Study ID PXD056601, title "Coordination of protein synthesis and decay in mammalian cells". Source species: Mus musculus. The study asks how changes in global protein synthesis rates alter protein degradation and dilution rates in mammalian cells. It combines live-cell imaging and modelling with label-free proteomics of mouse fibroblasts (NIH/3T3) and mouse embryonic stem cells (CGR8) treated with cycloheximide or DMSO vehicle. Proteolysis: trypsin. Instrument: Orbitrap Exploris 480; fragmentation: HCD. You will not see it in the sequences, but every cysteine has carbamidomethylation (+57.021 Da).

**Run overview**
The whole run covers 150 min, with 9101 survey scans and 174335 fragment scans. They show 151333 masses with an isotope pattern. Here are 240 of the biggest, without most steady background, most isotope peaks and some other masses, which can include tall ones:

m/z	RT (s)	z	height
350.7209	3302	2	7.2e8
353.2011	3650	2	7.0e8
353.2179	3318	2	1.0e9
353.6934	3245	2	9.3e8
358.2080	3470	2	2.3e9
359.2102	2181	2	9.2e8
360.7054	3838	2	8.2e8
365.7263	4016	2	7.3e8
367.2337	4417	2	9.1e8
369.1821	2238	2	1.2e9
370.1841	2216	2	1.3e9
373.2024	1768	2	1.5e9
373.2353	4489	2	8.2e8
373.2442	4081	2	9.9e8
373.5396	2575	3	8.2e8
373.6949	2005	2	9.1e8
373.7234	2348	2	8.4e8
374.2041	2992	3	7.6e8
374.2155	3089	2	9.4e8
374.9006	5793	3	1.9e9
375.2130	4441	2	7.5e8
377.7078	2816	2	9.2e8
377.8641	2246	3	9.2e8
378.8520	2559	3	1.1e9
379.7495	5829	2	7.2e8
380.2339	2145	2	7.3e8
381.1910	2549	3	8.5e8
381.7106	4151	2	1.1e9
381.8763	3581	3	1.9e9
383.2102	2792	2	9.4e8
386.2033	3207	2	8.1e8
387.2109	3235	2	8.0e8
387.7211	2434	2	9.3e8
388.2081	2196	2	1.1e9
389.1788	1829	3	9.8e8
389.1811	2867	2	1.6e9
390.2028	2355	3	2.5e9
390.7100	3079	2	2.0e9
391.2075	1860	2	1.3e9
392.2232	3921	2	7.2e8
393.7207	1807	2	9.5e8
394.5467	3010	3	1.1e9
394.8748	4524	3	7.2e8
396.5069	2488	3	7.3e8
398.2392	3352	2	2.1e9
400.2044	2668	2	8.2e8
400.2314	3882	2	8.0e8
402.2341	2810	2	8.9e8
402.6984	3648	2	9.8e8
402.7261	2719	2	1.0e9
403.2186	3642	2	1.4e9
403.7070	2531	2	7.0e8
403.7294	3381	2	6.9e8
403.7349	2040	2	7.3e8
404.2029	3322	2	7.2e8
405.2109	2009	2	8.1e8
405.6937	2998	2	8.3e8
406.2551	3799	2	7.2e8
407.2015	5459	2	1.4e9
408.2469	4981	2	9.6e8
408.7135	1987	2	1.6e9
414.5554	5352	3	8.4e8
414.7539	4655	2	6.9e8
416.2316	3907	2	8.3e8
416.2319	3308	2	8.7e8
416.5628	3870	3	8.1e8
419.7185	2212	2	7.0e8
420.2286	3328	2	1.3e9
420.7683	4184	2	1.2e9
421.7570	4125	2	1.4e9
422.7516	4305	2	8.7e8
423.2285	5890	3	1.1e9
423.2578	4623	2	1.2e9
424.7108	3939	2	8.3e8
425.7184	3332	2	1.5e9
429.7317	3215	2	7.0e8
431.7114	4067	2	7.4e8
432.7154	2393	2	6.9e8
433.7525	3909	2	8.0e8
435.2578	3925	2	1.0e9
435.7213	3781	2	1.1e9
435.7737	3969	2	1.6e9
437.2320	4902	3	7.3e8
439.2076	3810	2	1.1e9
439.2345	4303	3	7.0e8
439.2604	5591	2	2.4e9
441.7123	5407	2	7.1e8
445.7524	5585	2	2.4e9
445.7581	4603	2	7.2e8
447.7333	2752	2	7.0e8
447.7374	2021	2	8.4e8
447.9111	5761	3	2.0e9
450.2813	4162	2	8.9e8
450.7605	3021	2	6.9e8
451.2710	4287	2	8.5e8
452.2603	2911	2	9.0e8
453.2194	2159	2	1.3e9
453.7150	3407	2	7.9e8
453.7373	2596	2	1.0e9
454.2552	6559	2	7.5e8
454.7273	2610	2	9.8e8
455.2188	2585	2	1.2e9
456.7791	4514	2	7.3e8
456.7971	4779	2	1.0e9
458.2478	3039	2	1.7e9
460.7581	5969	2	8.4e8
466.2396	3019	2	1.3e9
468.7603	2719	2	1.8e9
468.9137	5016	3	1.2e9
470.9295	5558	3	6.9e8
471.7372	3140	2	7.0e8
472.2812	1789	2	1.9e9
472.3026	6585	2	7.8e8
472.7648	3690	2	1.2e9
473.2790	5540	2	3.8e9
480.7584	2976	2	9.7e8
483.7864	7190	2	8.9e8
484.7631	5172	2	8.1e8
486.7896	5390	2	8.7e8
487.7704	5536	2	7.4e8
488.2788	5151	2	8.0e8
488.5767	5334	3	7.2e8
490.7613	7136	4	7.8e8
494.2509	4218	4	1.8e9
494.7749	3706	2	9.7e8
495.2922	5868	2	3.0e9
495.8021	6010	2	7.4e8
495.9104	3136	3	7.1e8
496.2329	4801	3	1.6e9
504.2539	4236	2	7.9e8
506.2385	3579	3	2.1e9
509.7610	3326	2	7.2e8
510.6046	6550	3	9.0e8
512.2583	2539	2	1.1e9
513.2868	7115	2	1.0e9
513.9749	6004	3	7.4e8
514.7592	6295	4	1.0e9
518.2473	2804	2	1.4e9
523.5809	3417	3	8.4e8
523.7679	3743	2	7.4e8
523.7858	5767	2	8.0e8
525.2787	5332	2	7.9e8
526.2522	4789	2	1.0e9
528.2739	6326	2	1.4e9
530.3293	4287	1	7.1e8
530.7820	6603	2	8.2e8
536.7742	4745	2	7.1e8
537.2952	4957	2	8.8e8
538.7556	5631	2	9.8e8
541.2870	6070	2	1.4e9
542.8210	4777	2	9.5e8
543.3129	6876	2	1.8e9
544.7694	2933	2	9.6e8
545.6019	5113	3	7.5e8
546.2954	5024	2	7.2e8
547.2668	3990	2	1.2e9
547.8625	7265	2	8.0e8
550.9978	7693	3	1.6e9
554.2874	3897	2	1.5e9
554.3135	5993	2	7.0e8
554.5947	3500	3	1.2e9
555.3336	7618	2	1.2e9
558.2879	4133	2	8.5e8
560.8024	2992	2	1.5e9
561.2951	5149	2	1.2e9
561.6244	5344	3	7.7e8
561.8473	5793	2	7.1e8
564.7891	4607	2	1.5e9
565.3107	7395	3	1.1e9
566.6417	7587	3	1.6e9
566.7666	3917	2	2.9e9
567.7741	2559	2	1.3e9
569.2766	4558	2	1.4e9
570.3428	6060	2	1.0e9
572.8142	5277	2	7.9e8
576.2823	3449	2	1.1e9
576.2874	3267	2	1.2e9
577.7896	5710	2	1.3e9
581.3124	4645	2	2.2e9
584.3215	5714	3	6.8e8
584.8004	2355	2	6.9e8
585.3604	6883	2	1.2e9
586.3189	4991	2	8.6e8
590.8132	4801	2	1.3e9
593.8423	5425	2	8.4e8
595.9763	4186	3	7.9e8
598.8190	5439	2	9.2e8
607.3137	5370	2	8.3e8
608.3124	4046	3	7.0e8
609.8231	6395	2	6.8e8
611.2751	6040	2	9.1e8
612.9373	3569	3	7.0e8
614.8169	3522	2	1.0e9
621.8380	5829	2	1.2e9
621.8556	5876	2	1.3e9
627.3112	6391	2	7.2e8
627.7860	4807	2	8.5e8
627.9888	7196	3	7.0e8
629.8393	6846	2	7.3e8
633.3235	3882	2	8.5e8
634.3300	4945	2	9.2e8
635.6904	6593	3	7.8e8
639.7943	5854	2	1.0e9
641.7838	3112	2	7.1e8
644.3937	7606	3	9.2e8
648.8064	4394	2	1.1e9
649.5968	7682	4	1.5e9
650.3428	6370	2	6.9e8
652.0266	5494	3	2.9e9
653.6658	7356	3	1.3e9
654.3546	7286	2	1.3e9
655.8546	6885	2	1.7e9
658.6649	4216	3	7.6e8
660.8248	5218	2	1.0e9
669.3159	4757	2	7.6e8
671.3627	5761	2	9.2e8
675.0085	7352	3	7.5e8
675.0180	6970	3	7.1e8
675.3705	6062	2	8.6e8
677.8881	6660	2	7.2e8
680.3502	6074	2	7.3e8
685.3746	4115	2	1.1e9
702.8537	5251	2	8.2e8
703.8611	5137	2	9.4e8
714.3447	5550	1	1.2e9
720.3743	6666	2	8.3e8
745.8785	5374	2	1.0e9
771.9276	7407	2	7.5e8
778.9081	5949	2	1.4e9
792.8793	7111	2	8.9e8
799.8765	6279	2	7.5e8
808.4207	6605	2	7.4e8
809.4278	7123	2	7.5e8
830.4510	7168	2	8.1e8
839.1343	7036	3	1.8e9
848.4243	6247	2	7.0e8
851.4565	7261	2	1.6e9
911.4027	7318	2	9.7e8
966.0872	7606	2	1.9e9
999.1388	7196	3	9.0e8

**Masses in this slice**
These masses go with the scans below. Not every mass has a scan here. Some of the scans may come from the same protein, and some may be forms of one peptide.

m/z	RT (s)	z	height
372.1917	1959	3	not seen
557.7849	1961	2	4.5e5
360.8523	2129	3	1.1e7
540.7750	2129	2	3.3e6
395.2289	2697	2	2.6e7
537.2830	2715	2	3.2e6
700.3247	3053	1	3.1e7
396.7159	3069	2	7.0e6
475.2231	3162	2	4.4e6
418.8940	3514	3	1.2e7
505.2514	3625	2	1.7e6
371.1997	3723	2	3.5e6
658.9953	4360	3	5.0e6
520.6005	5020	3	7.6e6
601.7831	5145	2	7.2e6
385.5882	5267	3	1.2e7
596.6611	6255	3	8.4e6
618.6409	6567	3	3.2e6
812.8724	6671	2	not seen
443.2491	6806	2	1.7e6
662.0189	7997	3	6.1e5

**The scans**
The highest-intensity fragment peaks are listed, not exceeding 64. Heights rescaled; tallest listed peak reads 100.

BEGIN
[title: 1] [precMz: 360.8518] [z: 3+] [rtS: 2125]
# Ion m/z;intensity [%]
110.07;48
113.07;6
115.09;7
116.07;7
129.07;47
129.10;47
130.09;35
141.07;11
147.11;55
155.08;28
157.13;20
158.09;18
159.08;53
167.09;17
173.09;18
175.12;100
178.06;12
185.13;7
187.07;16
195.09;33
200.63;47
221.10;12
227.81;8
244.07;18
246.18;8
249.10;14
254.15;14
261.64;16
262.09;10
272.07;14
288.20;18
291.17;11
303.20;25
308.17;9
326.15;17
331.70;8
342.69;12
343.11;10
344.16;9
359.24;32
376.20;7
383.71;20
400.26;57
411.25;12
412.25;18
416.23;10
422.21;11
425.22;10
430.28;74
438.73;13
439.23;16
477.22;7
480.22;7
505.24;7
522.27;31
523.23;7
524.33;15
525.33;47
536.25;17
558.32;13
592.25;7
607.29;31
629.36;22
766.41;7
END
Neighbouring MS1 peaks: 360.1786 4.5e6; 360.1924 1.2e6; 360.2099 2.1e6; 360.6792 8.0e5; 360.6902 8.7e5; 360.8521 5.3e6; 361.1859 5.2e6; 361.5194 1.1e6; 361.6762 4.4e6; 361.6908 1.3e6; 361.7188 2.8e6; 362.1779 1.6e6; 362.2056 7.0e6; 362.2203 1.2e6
Candidates, best first:
#1 DAQHASAPGVK (confidence 0.99)
From: RNA-binding protein 28 (Rbm28, Q8CGC6)
Assigned peaks: 147.11 is y1 | 246.18 is y2 | 303.20 is y3 | 400.26 is y4 | 200.63 is y4^2 | 558.32 is y6 | 629.36 is y7 | 766.41 is y8 | 383.71 is y8^2 | 187.07 is b2 | 523.23 is b5 | 129.10 is y1-H2O | 130.09 is y1-NH3 | 438.73 is y9-H2O^2 | 439.23 is y9-NH3^2 | 592.25 is b6-H2O | 159.08 is a2 | 254.15 is int PGV | 110.07 is immonium H

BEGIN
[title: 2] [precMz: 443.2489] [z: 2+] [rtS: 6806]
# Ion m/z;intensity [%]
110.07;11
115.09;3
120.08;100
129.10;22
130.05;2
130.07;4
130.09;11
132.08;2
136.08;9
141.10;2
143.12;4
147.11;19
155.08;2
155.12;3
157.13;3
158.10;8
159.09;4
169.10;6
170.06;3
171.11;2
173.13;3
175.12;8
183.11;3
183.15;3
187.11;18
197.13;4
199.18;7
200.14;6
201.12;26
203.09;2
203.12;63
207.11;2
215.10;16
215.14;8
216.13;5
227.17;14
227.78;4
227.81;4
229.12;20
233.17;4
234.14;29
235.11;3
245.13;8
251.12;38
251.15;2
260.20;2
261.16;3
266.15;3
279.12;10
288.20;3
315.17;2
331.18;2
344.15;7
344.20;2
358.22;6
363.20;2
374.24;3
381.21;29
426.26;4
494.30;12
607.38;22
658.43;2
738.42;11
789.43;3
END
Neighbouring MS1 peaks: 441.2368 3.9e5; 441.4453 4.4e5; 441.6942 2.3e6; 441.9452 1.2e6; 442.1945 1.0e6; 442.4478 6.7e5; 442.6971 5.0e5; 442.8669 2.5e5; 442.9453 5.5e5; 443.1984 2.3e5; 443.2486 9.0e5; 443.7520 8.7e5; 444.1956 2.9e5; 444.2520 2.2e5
Candidates, best first:
#1 FMLLFSK (confidence 0.99)
From: Formin-like protein 3 (Fmnl3, Q6ZPF4)
Assigned peaks: 147.11 is y1 | 234.14 is y2 | 381.21 is y3 | 494.30 is y4 | 607.38 is y5 | 738.42 is y6 | 279.12 is b2 | 129.10 is y1-H2O | 130.09 is y1-NH3 | 216.13 is y2-H2O | 363.20 is y3-H2O | 251.12 is a2 | 199.18 is int LL-CO | 207.11 is int FS-CO | 227.17 is int LL | 233.17 is int LF-CO | 235.11 is int FS | 245.13 is int ML | 261.16 is int LF | 358.22 is int MLL | 374.24 is int LLF | 120.08 is immonium F

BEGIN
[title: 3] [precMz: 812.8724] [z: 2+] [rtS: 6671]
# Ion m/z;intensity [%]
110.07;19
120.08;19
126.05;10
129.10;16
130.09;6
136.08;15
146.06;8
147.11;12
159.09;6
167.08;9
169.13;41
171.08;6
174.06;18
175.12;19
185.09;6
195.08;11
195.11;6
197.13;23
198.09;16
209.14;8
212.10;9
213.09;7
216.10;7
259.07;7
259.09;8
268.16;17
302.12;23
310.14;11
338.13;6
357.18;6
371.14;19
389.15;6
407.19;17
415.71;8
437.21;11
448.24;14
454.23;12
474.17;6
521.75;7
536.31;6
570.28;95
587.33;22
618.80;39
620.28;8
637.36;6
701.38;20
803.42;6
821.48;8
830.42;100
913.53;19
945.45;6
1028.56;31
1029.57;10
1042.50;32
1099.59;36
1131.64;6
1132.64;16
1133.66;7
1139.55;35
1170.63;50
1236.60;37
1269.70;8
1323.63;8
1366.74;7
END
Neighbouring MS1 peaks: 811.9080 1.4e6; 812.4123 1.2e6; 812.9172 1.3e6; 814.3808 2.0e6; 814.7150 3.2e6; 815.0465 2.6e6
Candidates, best first:
#1 [+42.0106]-MQSPPPDPLGDCLR (confidence 0.99)
From: Transmembrane protein 120A (Tmem120a, Q8C1E7)
Assigned peaks: 175.12 is y1 | 448.24 is y3 | 620.28 is y5 | 830.42 is y7 | 415.71 is y7^2 | 945.45 is y8 | 1042.50 is y9 | 521.75 is y9^2 | 1139.55 is y10 | 570.28 is y10^2 | 1236.60 is y11 | 618.80 is y11^2 | 1323.63 is y12 | 174.06 is b1 | 302.12 is b2 | 389.15 is b3 | 371.14 is b3-H2O | 146.06 is a1 | 167.08 is int SP-H2O | 185.09 is int SP | 195.11 is int PP | 198.09 is int QS-H2O | 213.09 is int PD | 216.10 is int QS | 268.16 is int PLG | 310.14 is int PPD | 407.19 is int PPPD

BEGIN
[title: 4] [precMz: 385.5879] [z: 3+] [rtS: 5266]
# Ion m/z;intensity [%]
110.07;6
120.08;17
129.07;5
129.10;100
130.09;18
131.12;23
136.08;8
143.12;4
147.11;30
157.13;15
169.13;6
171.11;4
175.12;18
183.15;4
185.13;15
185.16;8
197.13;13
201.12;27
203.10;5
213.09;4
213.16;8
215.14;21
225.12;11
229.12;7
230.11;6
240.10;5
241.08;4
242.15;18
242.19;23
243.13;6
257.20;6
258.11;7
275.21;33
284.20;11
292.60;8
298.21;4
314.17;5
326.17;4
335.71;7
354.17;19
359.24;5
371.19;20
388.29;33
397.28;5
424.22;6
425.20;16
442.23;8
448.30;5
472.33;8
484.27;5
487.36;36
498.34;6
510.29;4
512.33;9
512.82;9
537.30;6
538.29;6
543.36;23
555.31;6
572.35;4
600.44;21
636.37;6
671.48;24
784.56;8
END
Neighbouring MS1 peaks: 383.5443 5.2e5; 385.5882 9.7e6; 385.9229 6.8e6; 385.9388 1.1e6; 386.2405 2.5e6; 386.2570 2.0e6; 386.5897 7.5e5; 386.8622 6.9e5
Candidates, best first:
#1 LQELALVLKK (confidence 0.99)
From: Transmembrane protein 120A (Tmem120a, Q8C1E7)
Assigned peaks: 147.11 is y1 | 275.21 is y2 | 388.29 is y3 | 487.36 is y4 | 600.44 is y5 | 671.48 is y6 | 784.56 is y7 | 242.15 is b2 | 371.19 is b3 | 484.27 is b4 | 555.31 is b5 | 129.10 is y1-H2O | 130.09 is y1-NH3 | 257.20 is y2-H2O | 448.30 is y8-H2O^2 | 512.33 is y9-H2O^2 | 512.82 is y9-NH3^2 | 225.12 is b2-NH3 | 354.17 is b3-NH3 | 537.30 is b5-H2O | 538.29 is b5-NH3 | 284.20 is int ALV | 298.21 is int LAL | 314.17 is int ELA | 397.28 is int LALV | 442.23 is int QELA

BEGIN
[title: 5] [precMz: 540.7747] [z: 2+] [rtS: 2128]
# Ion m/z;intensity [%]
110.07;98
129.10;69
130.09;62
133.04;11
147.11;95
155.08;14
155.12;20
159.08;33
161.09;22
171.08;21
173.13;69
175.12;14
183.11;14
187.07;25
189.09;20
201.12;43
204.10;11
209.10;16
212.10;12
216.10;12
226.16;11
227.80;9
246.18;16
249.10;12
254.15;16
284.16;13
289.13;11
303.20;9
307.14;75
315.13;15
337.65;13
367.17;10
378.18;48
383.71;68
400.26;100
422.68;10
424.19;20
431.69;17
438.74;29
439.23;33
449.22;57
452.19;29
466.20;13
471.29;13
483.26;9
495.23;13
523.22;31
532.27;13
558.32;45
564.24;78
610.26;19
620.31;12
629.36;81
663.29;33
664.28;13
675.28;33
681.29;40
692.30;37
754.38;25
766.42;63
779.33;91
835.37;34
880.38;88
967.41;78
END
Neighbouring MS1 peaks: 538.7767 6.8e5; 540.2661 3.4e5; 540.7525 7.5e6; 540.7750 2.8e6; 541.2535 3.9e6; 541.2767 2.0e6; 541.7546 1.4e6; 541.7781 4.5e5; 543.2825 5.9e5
Same neutral mass as scan 1, at another charge and at about the same time. Recurring here: that scan's y1, y2, y3, y4, y6, y7, y8 and y8^2.
Candidates, best first:
#1 DAQHASAPGVK (confidence 0.99)
From: RNA-binding protein 28 (Rbm28, Q8CGC6)
Assigned peaks: 147.11 is y1 | 246.18 is y2 | 303.20 is y3 | 400.26 is y4 | 471.29 is y5 | 558.32 is y6 | 629.36 is y7 | 766.42 is y8 | 383.71 is y8^2 | 483.26 is y10^2 | 187.07 is b2 | 315.13 is b3 | 452.19 is b4 | 610.26 is b6 | 681.29 is b7 | 835.37 is b9 | 129.10 is y1-H2O | 130.09 is y1-NH3 | 438.74 is y9-H2O^2 | 439.23 is y9-NH3^2 | 663.29 is b7-H2O | 159.08 is a2 | 424.19 is a4 | 155.08 is int PG | 209.10 is int HA | 254.15 is int PGV | 367.17 is int HASA | 110.07 is immonium H
Likely also present: LSTSQDAACK (2+, m/z 540.75): 201.12 is b2 | 307.14 is y2 | 378.18 is y3 | 449.22 is y4 | 564.24 is y5 | 692.30 is y6 | 779.33 is y7 | 880.38 is y8 | 967.41 is y9

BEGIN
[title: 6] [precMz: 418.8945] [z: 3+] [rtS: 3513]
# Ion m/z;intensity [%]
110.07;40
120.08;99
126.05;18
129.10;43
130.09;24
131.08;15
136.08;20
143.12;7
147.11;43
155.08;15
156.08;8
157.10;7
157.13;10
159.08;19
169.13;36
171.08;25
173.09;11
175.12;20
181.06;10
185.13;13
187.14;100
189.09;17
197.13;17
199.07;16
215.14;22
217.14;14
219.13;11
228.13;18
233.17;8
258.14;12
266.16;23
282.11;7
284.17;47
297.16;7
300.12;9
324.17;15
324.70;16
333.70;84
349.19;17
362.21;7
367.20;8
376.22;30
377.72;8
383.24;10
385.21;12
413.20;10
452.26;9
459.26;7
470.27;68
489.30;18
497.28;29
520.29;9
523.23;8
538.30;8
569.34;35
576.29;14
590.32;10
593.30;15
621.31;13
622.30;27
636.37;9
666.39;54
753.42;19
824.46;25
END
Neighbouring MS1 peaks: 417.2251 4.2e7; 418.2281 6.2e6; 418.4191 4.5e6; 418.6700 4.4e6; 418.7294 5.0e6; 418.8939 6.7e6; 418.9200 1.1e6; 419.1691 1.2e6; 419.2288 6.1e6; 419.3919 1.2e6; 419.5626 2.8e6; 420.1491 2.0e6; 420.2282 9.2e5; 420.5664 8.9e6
Candidates, best first:
#1 ESTIASPVSVHK (confidence 0.99)
From: RNA-binding protein 28 (Rbm28, Q8CGC6)
Assigned peaks: 147.11 is y1 | 284.17 is y2 | 383.24 is y3 | 470.27 is y4 | 569.34 is y5 | 666.39 is y6 | 333.70 is y6^2 | 753.42 is y7 | 824.46 is y8 | 129.10 is y1-H2O | 130.09 is y1-NH3 | 266.16 is y2-H2O | 452.26 is y4-H2O | 324.70 is y6-H2O^2 | 199.07 is b2-H2O | 300.12 is b3-H2O | 413.20 is b4-H2O | 189.09 is a2 | 324.17 is int SVH | 520.29 is int PVSVH | 110.07 is immonium H

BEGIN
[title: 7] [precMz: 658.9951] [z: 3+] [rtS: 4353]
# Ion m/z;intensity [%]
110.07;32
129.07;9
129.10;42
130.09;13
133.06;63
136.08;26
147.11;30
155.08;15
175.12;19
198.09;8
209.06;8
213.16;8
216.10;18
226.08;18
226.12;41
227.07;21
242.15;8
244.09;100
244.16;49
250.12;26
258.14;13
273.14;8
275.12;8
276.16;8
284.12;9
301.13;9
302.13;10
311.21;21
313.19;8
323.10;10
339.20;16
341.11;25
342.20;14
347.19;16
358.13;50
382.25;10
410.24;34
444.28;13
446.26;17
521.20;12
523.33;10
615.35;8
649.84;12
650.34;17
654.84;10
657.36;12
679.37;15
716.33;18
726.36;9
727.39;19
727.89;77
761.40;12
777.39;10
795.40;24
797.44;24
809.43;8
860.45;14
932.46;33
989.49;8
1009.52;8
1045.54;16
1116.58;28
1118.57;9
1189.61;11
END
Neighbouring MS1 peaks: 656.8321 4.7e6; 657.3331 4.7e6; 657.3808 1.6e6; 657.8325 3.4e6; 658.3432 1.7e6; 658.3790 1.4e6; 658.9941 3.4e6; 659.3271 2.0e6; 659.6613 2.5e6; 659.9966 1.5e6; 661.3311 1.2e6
Candidates, best first: no peptide assigned
Several fragments fit a peptide of similar m/z: DQNYPGAIAIHHPNVAEK (3+, m/z 658.67): 147.11 is y1 | 244.09 is b2 | 276.16 is y2 | 347.19 is y3 | 358.13 is b3 | 446.26 is y4 | 521.20 is b4 | 657.36 is y6

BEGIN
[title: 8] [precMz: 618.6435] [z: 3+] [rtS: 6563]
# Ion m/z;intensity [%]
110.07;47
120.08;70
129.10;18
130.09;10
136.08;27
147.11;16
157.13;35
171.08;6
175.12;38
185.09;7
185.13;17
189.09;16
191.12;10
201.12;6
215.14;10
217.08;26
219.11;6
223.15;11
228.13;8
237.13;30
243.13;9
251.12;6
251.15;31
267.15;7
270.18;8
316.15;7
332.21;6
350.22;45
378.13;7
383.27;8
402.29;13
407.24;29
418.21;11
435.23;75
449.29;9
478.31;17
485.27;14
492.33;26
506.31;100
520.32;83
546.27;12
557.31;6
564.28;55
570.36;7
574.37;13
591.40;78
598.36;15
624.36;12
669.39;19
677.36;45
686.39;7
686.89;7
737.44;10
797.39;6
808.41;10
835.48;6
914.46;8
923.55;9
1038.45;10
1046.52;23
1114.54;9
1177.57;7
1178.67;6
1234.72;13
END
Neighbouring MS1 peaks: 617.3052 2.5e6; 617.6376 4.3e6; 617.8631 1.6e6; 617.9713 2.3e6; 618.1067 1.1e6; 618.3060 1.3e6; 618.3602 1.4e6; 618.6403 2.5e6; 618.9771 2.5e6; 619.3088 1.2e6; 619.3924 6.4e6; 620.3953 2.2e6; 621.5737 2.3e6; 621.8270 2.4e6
Candidates, best first:
#1 KENIIAFDDMIEPYR (confidence 0.99)
From: Solute carrier family 12 member 2 (Slc12a2, P55012)
Assigned peaks: 175.12 is y1 | 435.23 is y3 | 564.28 is y4 | 677.36 is y5 | 808.41 is y6 | 1038.45 is y8 | 485.27 is b4 | 598.36 is b5 | 669.39 is b6 | 1046.52 is b9 | 418.21 is y3-NH3 | 546.27 is y4-H2O | 914.46 is b8-NH3 | 570.36 is a5 | 378.13 is int FDD | 120.08 is immonium F | 136.08 is immonium Y

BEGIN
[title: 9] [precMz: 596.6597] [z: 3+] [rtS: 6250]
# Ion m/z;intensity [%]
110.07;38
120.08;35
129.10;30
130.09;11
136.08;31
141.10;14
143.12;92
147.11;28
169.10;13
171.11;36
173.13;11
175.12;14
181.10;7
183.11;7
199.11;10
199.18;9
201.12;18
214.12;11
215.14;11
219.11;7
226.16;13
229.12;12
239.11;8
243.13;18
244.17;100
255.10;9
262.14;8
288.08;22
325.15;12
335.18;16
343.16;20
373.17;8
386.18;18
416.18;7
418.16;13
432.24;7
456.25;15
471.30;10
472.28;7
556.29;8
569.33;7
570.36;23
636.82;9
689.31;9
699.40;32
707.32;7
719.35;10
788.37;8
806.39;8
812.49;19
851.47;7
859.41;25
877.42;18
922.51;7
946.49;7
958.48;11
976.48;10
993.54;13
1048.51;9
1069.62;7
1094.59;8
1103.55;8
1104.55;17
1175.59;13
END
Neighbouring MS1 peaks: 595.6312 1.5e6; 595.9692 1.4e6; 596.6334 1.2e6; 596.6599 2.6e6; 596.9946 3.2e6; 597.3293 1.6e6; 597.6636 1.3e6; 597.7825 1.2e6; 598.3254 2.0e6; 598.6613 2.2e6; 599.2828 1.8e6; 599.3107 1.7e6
Candidates, best first:
#1 AVFTHYGTVLEVNIPK (confidence 0.99)
From: RNA-binding protein 28 (Rbm28, Q8CGC6)
Assigned peaks: 147.11 is y1 | 244.17 is y2 | 471.30 is y4 | 570.36 is y5 | 699.40 is y6 | 812.49 is y7 | 1069.62 is y10 | 171.11 is b2 | 556.29 is b5 | 719.35 is b6 | 877.42 is b8 | 976.48 is b9 | 129.10 is y1-H2O | 130.09 is y1-NH3 | 226.16 is y2-H2O | 859.41 is b8-H2O | 958.48 is b9-H2O | 143.12 is a2 | 173.13 is int TV-CO | 183.11 is int TV-H2O | 201.12 is int TV | 214.12 is int VN | 215.14 is int LE-CO | 229.12 is int EV | 239.11 is int TH | 243.13 is int LE | 325.15 is int EVN-H2O | 343.16 is int EVN | 386.18 is int FTH | 456.25 is int LEVN | 110.07 is immonium H | 120.08 is immonium F | 136.08 is immonium Y

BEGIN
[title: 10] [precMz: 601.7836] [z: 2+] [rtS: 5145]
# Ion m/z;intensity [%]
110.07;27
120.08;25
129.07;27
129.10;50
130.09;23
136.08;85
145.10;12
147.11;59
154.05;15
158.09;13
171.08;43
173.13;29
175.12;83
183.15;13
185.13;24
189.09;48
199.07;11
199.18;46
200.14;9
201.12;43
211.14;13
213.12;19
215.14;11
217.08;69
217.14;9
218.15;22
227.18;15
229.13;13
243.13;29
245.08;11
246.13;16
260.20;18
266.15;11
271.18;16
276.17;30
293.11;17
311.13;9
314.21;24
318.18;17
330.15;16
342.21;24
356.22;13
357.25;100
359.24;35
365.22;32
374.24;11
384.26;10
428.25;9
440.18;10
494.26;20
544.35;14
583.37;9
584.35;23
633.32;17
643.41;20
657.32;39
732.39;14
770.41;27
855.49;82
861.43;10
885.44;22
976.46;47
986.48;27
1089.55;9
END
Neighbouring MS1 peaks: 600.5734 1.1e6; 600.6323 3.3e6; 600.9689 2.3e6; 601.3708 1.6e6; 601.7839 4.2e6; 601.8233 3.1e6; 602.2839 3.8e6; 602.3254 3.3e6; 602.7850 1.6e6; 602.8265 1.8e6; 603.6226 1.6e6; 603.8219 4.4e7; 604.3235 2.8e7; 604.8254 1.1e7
Candidates, best first:
#1 TDTDLYEFAK (confidence 0.99)
From: Peptidylprolyl isomerase domain and WD repeat-containing protein 1 (Ppwd1, Q8CEC6)
Assigned peaks: 147.11 is y1 | 218.15 is y2 | 365.22 is y3 | 494.26 is y4 | 657.32 is y5 | 770.41 is y6 | 885.44 is y7 | 986.48 is y8 | 217.08 is b2 | 129.10 is y1-H2O | 130.09 is y1-NH3 | 200.14 is y2-H2O | 201.12 is y2-NH3 | 199.07 is b2-H2O | 189.09 is a2 | 440.18 is int YEF | 120.08 is immonium F | 136.08 is immonium Y
Likely also present: LIDEVIEDTR (2+, m/z 601.82): 175.12 is y1 | 227.18 is b2 | 276.17 is y2 | 633.32 is y5 | 732.39 is y6 | 861.43 is y7 | 976.46 is y8 | 1089.55 is y9

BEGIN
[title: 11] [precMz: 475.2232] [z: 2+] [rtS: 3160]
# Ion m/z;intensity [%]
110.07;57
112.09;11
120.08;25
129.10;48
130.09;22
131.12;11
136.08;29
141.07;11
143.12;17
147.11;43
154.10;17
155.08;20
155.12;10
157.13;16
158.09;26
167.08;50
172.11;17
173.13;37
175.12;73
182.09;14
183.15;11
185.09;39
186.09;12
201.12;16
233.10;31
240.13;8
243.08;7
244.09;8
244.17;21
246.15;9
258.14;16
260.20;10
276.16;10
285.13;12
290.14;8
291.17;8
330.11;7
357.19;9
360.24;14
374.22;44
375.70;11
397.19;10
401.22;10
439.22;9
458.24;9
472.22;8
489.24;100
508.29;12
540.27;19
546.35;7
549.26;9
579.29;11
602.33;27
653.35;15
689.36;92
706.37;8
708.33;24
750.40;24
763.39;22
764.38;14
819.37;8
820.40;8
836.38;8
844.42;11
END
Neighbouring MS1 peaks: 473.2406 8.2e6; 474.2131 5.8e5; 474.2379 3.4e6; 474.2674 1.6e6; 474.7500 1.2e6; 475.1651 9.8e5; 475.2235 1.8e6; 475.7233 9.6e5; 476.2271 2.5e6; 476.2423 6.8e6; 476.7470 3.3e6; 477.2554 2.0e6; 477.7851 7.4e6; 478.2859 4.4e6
Candidates, best first:
#1 EMSIDQAR (confidence 0.99)
From: Solute carrier family 12 member 2 (Slc12a2, P55012)
Assigned peaks: 175.12 is y1 | 246.15 is y2 | 374.22 is y3 | 489.24 is y4 | 602.33 is y5 | 689.36 is y6 | 820.40 is y7 | 158.09 is y1-NH3 | 357.19 is y3-NH3 | 472.22 is y4-NH3 | 243.08 is b2-H2O | 330.11 is b3-H2O | 233.10 is a2 | 112.09 is immonium R-NH3

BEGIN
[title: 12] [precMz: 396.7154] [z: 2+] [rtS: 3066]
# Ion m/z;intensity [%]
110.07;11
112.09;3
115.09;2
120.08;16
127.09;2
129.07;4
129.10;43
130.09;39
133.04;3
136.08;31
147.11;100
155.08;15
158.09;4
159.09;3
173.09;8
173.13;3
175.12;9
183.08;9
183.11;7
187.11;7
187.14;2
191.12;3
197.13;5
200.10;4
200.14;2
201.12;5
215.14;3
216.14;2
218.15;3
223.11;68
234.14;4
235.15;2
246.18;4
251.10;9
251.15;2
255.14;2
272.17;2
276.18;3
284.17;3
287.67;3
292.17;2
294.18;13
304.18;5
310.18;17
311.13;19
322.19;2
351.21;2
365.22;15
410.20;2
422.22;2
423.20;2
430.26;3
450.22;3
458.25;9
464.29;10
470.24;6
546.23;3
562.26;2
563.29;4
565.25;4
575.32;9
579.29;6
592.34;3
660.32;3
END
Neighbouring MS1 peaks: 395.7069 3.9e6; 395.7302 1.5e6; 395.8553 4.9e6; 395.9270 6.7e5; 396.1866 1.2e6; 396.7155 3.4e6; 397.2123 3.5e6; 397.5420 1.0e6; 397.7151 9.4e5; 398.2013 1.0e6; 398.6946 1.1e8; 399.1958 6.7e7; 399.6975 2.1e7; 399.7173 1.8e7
Candidates, best first:
#1 EAQVAFK (confidence 0.98)
From: Coiled-coil domain-containing protein 137 (Ccdc137, Q8R0K4)
Assigned peaks: 147.11 is y1 | 294.18 is y2 | 365.22 is y3 | 464.29 is y4 | 592.34 is y5 | 129.10 is y1-H2O | 130.09 is y1-NH3 | 575.32 is y5-NH3 | 183.08 is b2-H2O | 311.13 is b3-H2O | 410.20 is b4-H2O | 173.09 is a2 | 200.10 is int AQ | 120.08 is immonium F

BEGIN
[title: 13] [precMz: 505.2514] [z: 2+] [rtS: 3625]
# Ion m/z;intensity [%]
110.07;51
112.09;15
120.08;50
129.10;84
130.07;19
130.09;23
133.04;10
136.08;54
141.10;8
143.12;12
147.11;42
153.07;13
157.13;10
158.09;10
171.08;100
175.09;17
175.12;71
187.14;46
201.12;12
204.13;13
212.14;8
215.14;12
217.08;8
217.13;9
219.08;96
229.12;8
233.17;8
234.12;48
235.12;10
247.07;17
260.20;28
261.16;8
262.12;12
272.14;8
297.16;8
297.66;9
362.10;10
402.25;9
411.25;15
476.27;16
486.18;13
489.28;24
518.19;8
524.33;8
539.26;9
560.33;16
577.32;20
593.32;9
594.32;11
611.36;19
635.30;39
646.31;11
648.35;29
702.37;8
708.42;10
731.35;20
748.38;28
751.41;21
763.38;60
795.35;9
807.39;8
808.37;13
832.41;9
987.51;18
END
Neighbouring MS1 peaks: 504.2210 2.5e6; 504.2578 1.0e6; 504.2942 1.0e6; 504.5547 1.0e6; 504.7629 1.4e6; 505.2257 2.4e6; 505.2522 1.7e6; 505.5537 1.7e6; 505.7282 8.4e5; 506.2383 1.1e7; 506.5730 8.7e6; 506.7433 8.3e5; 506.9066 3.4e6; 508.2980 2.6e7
Candidates, best first:
#1 NFLSTNEGK (confidence 0.98)
From: Formin-like protein 3 (Fmnl3, Q6ZPF4)
Assigned peaks: 147.11 is y1 | 204.13 is y2 | 635.30 is y6 | 748.38 is y7 | 262.12 is b2 | 129.10 is y1-H2O | 130.09 is y1-NH3 | 731.35 is y7-NH3 | 234.12 is a2 | 120.08 is immonium F
Likely also present: QEYDESGPSIVHR (3+, m/z 506.24): 175.12 is y1 | 411.25 is y3 | 524.33 is y4 | 611.36 is y5 | 708.42 is y6

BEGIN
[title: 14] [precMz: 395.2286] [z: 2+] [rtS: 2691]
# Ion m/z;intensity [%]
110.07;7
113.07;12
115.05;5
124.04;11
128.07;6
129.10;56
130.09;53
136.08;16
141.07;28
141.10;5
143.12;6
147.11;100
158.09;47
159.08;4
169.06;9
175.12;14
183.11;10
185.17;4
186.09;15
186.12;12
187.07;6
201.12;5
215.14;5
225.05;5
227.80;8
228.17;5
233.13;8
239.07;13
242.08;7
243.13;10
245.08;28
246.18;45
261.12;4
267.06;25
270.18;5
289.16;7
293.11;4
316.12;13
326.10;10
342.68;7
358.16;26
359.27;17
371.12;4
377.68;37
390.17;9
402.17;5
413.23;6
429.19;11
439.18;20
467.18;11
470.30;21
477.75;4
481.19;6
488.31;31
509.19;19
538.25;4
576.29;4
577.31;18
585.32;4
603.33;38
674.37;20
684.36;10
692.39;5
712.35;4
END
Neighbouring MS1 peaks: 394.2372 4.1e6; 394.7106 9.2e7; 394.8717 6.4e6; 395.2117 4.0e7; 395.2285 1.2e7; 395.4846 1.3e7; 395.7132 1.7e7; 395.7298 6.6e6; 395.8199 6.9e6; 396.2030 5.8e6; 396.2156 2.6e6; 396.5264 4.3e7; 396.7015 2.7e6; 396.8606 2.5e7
Candidates, best first: no reliable match

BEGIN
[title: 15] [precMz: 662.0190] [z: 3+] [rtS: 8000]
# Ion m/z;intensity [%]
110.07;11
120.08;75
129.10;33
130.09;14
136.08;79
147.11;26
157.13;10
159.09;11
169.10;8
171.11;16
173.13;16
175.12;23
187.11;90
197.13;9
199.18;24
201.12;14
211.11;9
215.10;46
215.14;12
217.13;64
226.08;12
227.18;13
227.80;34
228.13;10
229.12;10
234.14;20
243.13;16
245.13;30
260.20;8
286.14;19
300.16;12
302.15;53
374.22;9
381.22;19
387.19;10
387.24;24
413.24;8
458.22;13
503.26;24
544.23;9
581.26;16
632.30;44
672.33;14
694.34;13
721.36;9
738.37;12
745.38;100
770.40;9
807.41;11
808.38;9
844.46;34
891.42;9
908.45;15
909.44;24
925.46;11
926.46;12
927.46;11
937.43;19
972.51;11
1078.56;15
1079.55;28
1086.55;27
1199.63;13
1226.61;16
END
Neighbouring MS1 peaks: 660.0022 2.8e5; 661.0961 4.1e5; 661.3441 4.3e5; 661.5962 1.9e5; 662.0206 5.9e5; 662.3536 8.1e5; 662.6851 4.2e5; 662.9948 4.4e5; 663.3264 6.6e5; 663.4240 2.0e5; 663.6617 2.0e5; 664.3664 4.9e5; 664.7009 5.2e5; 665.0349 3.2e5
Candidates, best first:
#1 DVASGLEIINQVLEEQAR (confidence 0.99)
From: Regulator of telomere elongation helicase 1 (Rtel1, Q0VGM9)
Assigned peaks: 175.12 is y1 | 374.22 is y3 | 503.26 is y4 | 632.30 is y5 | 745.38 is y6 | 844.46 is y7 | 972.51 is y8 | 1086.55 is y9 | 1199.63 is y10 | 215.10 is b2 | 286.14 is b3 | 672.33 is b7 | 187.11 is a2 | 300.16 is int GLE | 387.19 is int SGLE | 413.24 is int GLEI

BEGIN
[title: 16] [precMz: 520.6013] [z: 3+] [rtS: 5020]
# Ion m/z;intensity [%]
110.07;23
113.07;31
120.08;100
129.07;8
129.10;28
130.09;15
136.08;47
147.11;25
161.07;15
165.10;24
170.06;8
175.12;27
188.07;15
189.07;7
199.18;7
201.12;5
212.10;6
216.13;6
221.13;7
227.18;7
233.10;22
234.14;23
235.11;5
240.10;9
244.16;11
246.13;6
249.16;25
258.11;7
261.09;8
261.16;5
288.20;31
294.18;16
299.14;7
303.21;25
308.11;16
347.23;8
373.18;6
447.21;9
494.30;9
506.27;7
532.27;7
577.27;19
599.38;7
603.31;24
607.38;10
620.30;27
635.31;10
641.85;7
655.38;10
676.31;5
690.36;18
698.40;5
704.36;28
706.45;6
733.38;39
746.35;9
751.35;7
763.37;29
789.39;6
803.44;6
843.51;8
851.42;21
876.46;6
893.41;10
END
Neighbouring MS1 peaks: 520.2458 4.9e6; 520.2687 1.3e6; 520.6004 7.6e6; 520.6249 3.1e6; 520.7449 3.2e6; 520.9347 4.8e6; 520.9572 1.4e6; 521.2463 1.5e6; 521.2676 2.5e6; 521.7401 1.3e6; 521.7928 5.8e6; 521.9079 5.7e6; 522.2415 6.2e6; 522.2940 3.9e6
Candidates, best first:
#1 MEQEAQHVLFLSK (confidence 0.99)
From: Coiled-coil domain-containing protein 137 (Ccdc137, Q8R0K4)
Assigned peaks: 147.11 is y1 | 234.14 is y2 | 347.23 is y3 | 494.30 is y4 | 607.38 is y5 | 706.45 is y6 | 843.51 is y7 | 261.09 is b2 | 129.10 is y1-H2O | 130.09 is y1-NH3 | 216.13 is y2-H2O | 641.85 is y11-NH3^2 | 233.10 is a2 | 110.07 is immonium H | 120.08 is immonium F
Likely also present: GMFTAEDLR (2+, m/z 520.24): 175.12 is y1 | 189.07 is b2 | 288.20 is y2 | 532.27 is y4 | 603.31 is y5 | 704.36 is y6 | 851.42 is y7

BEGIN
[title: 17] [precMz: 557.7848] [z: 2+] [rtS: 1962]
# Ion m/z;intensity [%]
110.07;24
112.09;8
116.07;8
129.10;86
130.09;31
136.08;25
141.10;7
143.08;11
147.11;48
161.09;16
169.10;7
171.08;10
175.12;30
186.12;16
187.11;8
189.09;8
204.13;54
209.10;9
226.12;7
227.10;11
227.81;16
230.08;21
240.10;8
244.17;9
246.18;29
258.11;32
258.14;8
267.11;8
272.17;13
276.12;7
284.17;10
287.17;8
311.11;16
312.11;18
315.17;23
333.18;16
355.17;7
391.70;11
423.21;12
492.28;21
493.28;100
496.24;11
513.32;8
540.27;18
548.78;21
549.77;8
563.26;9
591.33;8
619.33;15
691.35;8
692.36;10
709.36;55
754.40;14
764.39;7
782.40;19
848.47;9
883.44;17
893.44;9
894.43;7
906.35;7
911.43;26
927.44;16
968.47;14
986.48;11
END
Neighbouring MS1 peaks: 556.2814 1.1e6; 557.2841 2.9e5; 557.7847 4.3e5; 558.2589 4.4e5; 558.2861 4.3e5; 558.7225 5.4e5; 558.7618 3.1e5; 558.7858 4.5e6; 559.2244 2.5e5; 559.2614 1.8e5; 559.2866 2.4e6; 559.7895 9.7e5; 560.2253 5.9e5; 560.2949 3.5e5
Candidates, best first:
#1 EHRPVYEGK (confidence 0.99)
From: Formin-like protein 3 (Fmnl3, Q6ZPF4)
Assigned peaks: 147.11 is y1 | 204.13 is y2 | 333.18 is y3 | 496.24 is y4 | 692.36 is y6 | 848.47 is y7 | 267.11 is b2 | 423.21 is b3 | 619.33 is b5 | 782.40 is b6 | 391.70 is b6^2 | 911.43 is b7 | 968.47 is b8 | 129.10 is y1-H2O | 130.09 is y1-NH3 | 186.12 is y2-H2O | 187.11 is y2-NH3 | 315.17 is y3-H2O | 764.39 is b6-H2O | 893.44 is b7-H2O | 754.40 is a6 | 883.44 is a7 | 548.78 is prec-H2O^2 | 110.07 is immonium H | 112.09 is immonium R-NH3 | 136.08 is immonium Y

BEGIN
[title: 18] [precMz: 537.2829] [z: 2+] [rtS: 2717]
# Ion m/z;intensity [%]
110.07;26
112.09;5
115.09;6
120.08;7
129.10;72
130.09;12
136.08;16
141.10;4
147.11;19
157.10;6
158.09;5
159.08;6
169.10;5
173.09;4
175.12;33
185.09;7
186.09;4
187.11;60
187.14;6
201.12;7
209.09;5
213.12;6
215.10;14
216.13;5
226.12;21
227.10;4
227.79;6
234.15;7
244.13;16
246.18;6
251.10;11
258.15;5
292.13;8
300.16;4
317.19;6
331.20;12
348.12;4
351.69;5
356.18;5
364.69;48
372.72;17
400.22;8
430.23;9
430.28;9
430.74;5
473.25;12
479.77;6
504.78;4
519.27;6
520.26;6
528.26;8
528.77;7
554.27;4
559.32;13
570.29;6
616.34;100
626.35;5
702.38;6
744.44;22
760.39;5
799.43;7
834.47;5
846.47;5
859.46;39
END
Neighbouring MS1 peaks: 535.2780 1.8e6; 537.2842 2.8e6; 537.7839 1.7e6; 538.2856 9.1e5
Candidates, best first:
#1 DVDKGELAAR (confidence 0.99)
From: Retinol dehydrogenase 11 (Rdh11, Q9QYF1)
Assigned peaks: 175.12 is y1 | 317.19 is y3 | 559.32 is y5 | 616.34 is y6 | 744.44 is y7 | 372.72 is y7^2 | 859.46 is y8 | 430.23 is y8^2 | 479.77 is y9^2 | 215.10 is b2 | 158.09 is y1-NH3 | 300.16 is y3-NH3 | 187.11 is a2 | 528.77 is prec-NH3^2 | 216.13 is int DK-CO | 244.13 is int DK | 400.22 is int VDKG | 112.09 is immonium R-NH3

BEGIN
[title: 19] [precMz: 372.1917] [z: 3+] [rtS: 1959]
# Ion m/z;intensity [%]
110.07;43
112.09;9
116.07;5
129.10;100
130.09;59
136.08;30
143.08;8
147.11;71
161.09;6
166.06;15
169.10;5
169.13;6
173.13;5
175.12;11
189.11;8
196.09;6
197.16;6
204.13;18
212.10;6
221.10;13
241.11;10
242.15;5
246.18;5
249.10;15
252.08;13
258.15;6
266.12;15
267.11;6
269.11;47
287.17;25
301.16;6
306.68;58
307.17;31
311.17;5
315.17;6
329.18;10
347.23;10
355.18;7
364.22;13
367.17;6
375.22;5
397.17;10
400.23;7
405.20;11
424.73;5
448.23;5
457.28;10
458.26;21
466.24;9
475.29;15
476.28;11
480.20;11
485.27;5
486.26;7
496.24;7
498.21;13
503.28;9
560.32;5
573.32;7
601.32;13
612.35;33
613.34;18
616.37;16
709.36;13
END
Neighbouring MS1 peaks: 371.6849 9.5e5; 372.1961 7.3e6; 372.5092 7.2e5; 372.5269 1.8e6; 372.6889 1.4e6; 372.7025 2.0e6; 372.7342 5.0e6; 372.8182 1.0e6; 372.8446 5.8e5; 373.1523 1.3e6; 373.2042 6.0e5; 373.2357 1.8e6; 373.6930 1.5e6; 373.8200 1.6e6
The same neutral mass as scan 17, at another charge and at about the same time. Recurring here: that scan's b2, y1, y2 and y4.
Candidates, best first:
#1 EHRPVYEGK (confidence 0.99)
From: Formin-like protein 3 (Fmnl3, Q6ZPF4)
Assigned peaks: 147.11 is y1 | 204.13 is y2 | 496.24 is y4 | 424.73 is y7^2 | 329.18 is y8^3 | 267.11 is b2 | 129.10 is y1-H2O | 130.09 is y1-NH3 | 315.17 is y3-H2O | 249.10 is b2-H2O | 405.20 is b3-H2O | 601.32 is b5-H2O | 301.16 is b5-H2O^2 | 110.07 is immonium H | 112.09 is immonium R-NH3 | 136.08 is immonium Y

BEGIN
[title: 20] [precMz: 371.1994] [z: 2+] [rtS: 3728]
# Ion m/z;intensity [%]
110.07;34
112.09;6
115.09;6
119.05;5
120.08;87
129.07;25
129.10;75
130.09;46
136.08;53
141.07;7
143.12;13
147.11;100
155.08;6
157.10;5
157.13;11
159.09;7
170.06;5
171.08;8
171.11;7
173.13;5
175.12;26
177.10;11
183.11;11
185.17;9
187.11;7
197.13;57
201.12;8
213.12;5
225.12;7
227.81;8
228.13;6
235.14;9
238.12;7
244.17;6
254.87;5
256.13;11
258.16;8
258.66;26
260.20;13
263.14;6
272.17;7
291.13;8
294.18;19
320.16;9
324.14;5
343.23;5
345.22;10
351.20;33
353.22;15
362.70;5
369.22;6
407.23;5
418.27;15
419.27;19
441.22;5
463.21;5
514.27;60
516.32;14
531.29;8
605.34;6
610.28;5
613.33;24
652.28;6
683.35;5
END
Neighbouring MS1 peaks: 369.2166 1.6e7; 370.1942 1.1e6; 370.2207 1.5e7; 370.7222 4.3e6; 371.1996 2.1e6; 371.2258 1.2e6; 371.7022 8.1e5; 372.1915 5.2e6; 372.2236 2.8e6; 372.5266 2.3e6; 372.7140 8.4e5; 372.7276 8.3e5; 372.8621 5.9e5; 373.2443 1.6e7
Candidates, best first:
#1 GAVYGFK (confidence 0.98)
From: Formin-like protein 3 (Fmnl3, Q6ZPF4) (or a close relative)
Assigned peaks: 147.11 is y1 | 294.18 is y2 | 351.20 is y3 | 514.27 is y4 | 613.33 is y5 | 129.07 is b2 | 228.13 is b3 | 129.10 is y1-H2O | 130.09 is y1-NH3 | 143.12 is int AV-CO | 171.11 is int AV | 235.14 is int VY-CO | 263.14 is int VY | 320.16 is int VYG | 120.08 is immonium F | 136.08 is immonium Y

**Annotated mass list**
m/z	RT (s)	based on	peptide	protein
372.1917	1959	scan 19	EHRPVYEGK	Fmnl3
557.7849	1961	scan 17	EHRPVYEGK	Fmnl3
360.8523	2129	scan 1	DAQHASAPGVK	Rbm28
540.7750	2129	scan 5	DAQHASAPGVK	Rbm28
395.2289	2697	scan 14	unlabelled	-
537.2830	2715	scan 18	DVDKGELAAR	Rdh11
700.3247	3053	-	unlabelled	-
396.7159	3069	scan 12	EAQVAFK	Ccdc137
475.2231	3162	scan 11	EMSIDQAR	Slc12a2
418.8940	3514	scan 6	ESTIASPVSVHK	Rbm28
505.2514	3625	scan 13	NFLSTNEGK	Fmnl3
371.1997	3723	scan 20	GAVYGFK	Fmnl3 (or a close relative)
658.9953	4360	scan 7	unlabelled	-
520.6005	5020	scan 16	MEQEAQHVLFLSK	Ccdc137
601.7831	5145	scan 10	TDTDLYEFAK	Ppwd1
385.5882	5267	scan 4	LQELALVLKK	Tmem120a
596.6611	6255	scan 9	AVFTHYGTVLEVNIPK	Rbm28
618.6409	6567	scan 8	KENIIAFDDMIEPYR	Slc12a2
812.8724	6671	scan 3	[+42.0106]-MQSPPPDPLGDCLR	Tmem120a
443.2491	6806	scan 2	FMLLFSK	Fmnl3
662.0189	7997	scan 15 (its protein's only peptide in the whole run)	DVASGLEIINQVLEEQAR	Rtel1 (rests on one peptide)

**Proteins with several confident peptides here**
- Scans 1, 5, 6 and 9: 3 peptides of RNA-binding protein 28 (Rbm28, Q8CGC6). These scans cover residues 132-147, 197-207 and 247-258 of its 750 residues.
- Scans 2, 13, 17, 19 and 20: 4 peptides of Formin-like protein 3 (Fmnl3, Q6ZPF4). These scans cover residues 713-719, 783-789, 872-880 and 981-989 of its 1028 residues. 1 of the peptides could also come from a close relative.
- Scans 3 and 4: 2 peptides of Transmembrane protein 120A (Tmem120a, Q8C1E7). These scans cover residues 1-14 and 58-67 of its 343 residues.
- Scans 8 and 11: 2 peptides of Solute carrier family 12 member 2 (Slc12a2, P55012). These scans cover residues 827-834 and 1091-1105 of its 1205 residues.
- Scans 12 and 16: 2 peptides of Coiled-coil domain-containing protein 137 (Ccdc137, Q8R0K4). These scans cover residues 89-95 and 129-141 of its 290 residues.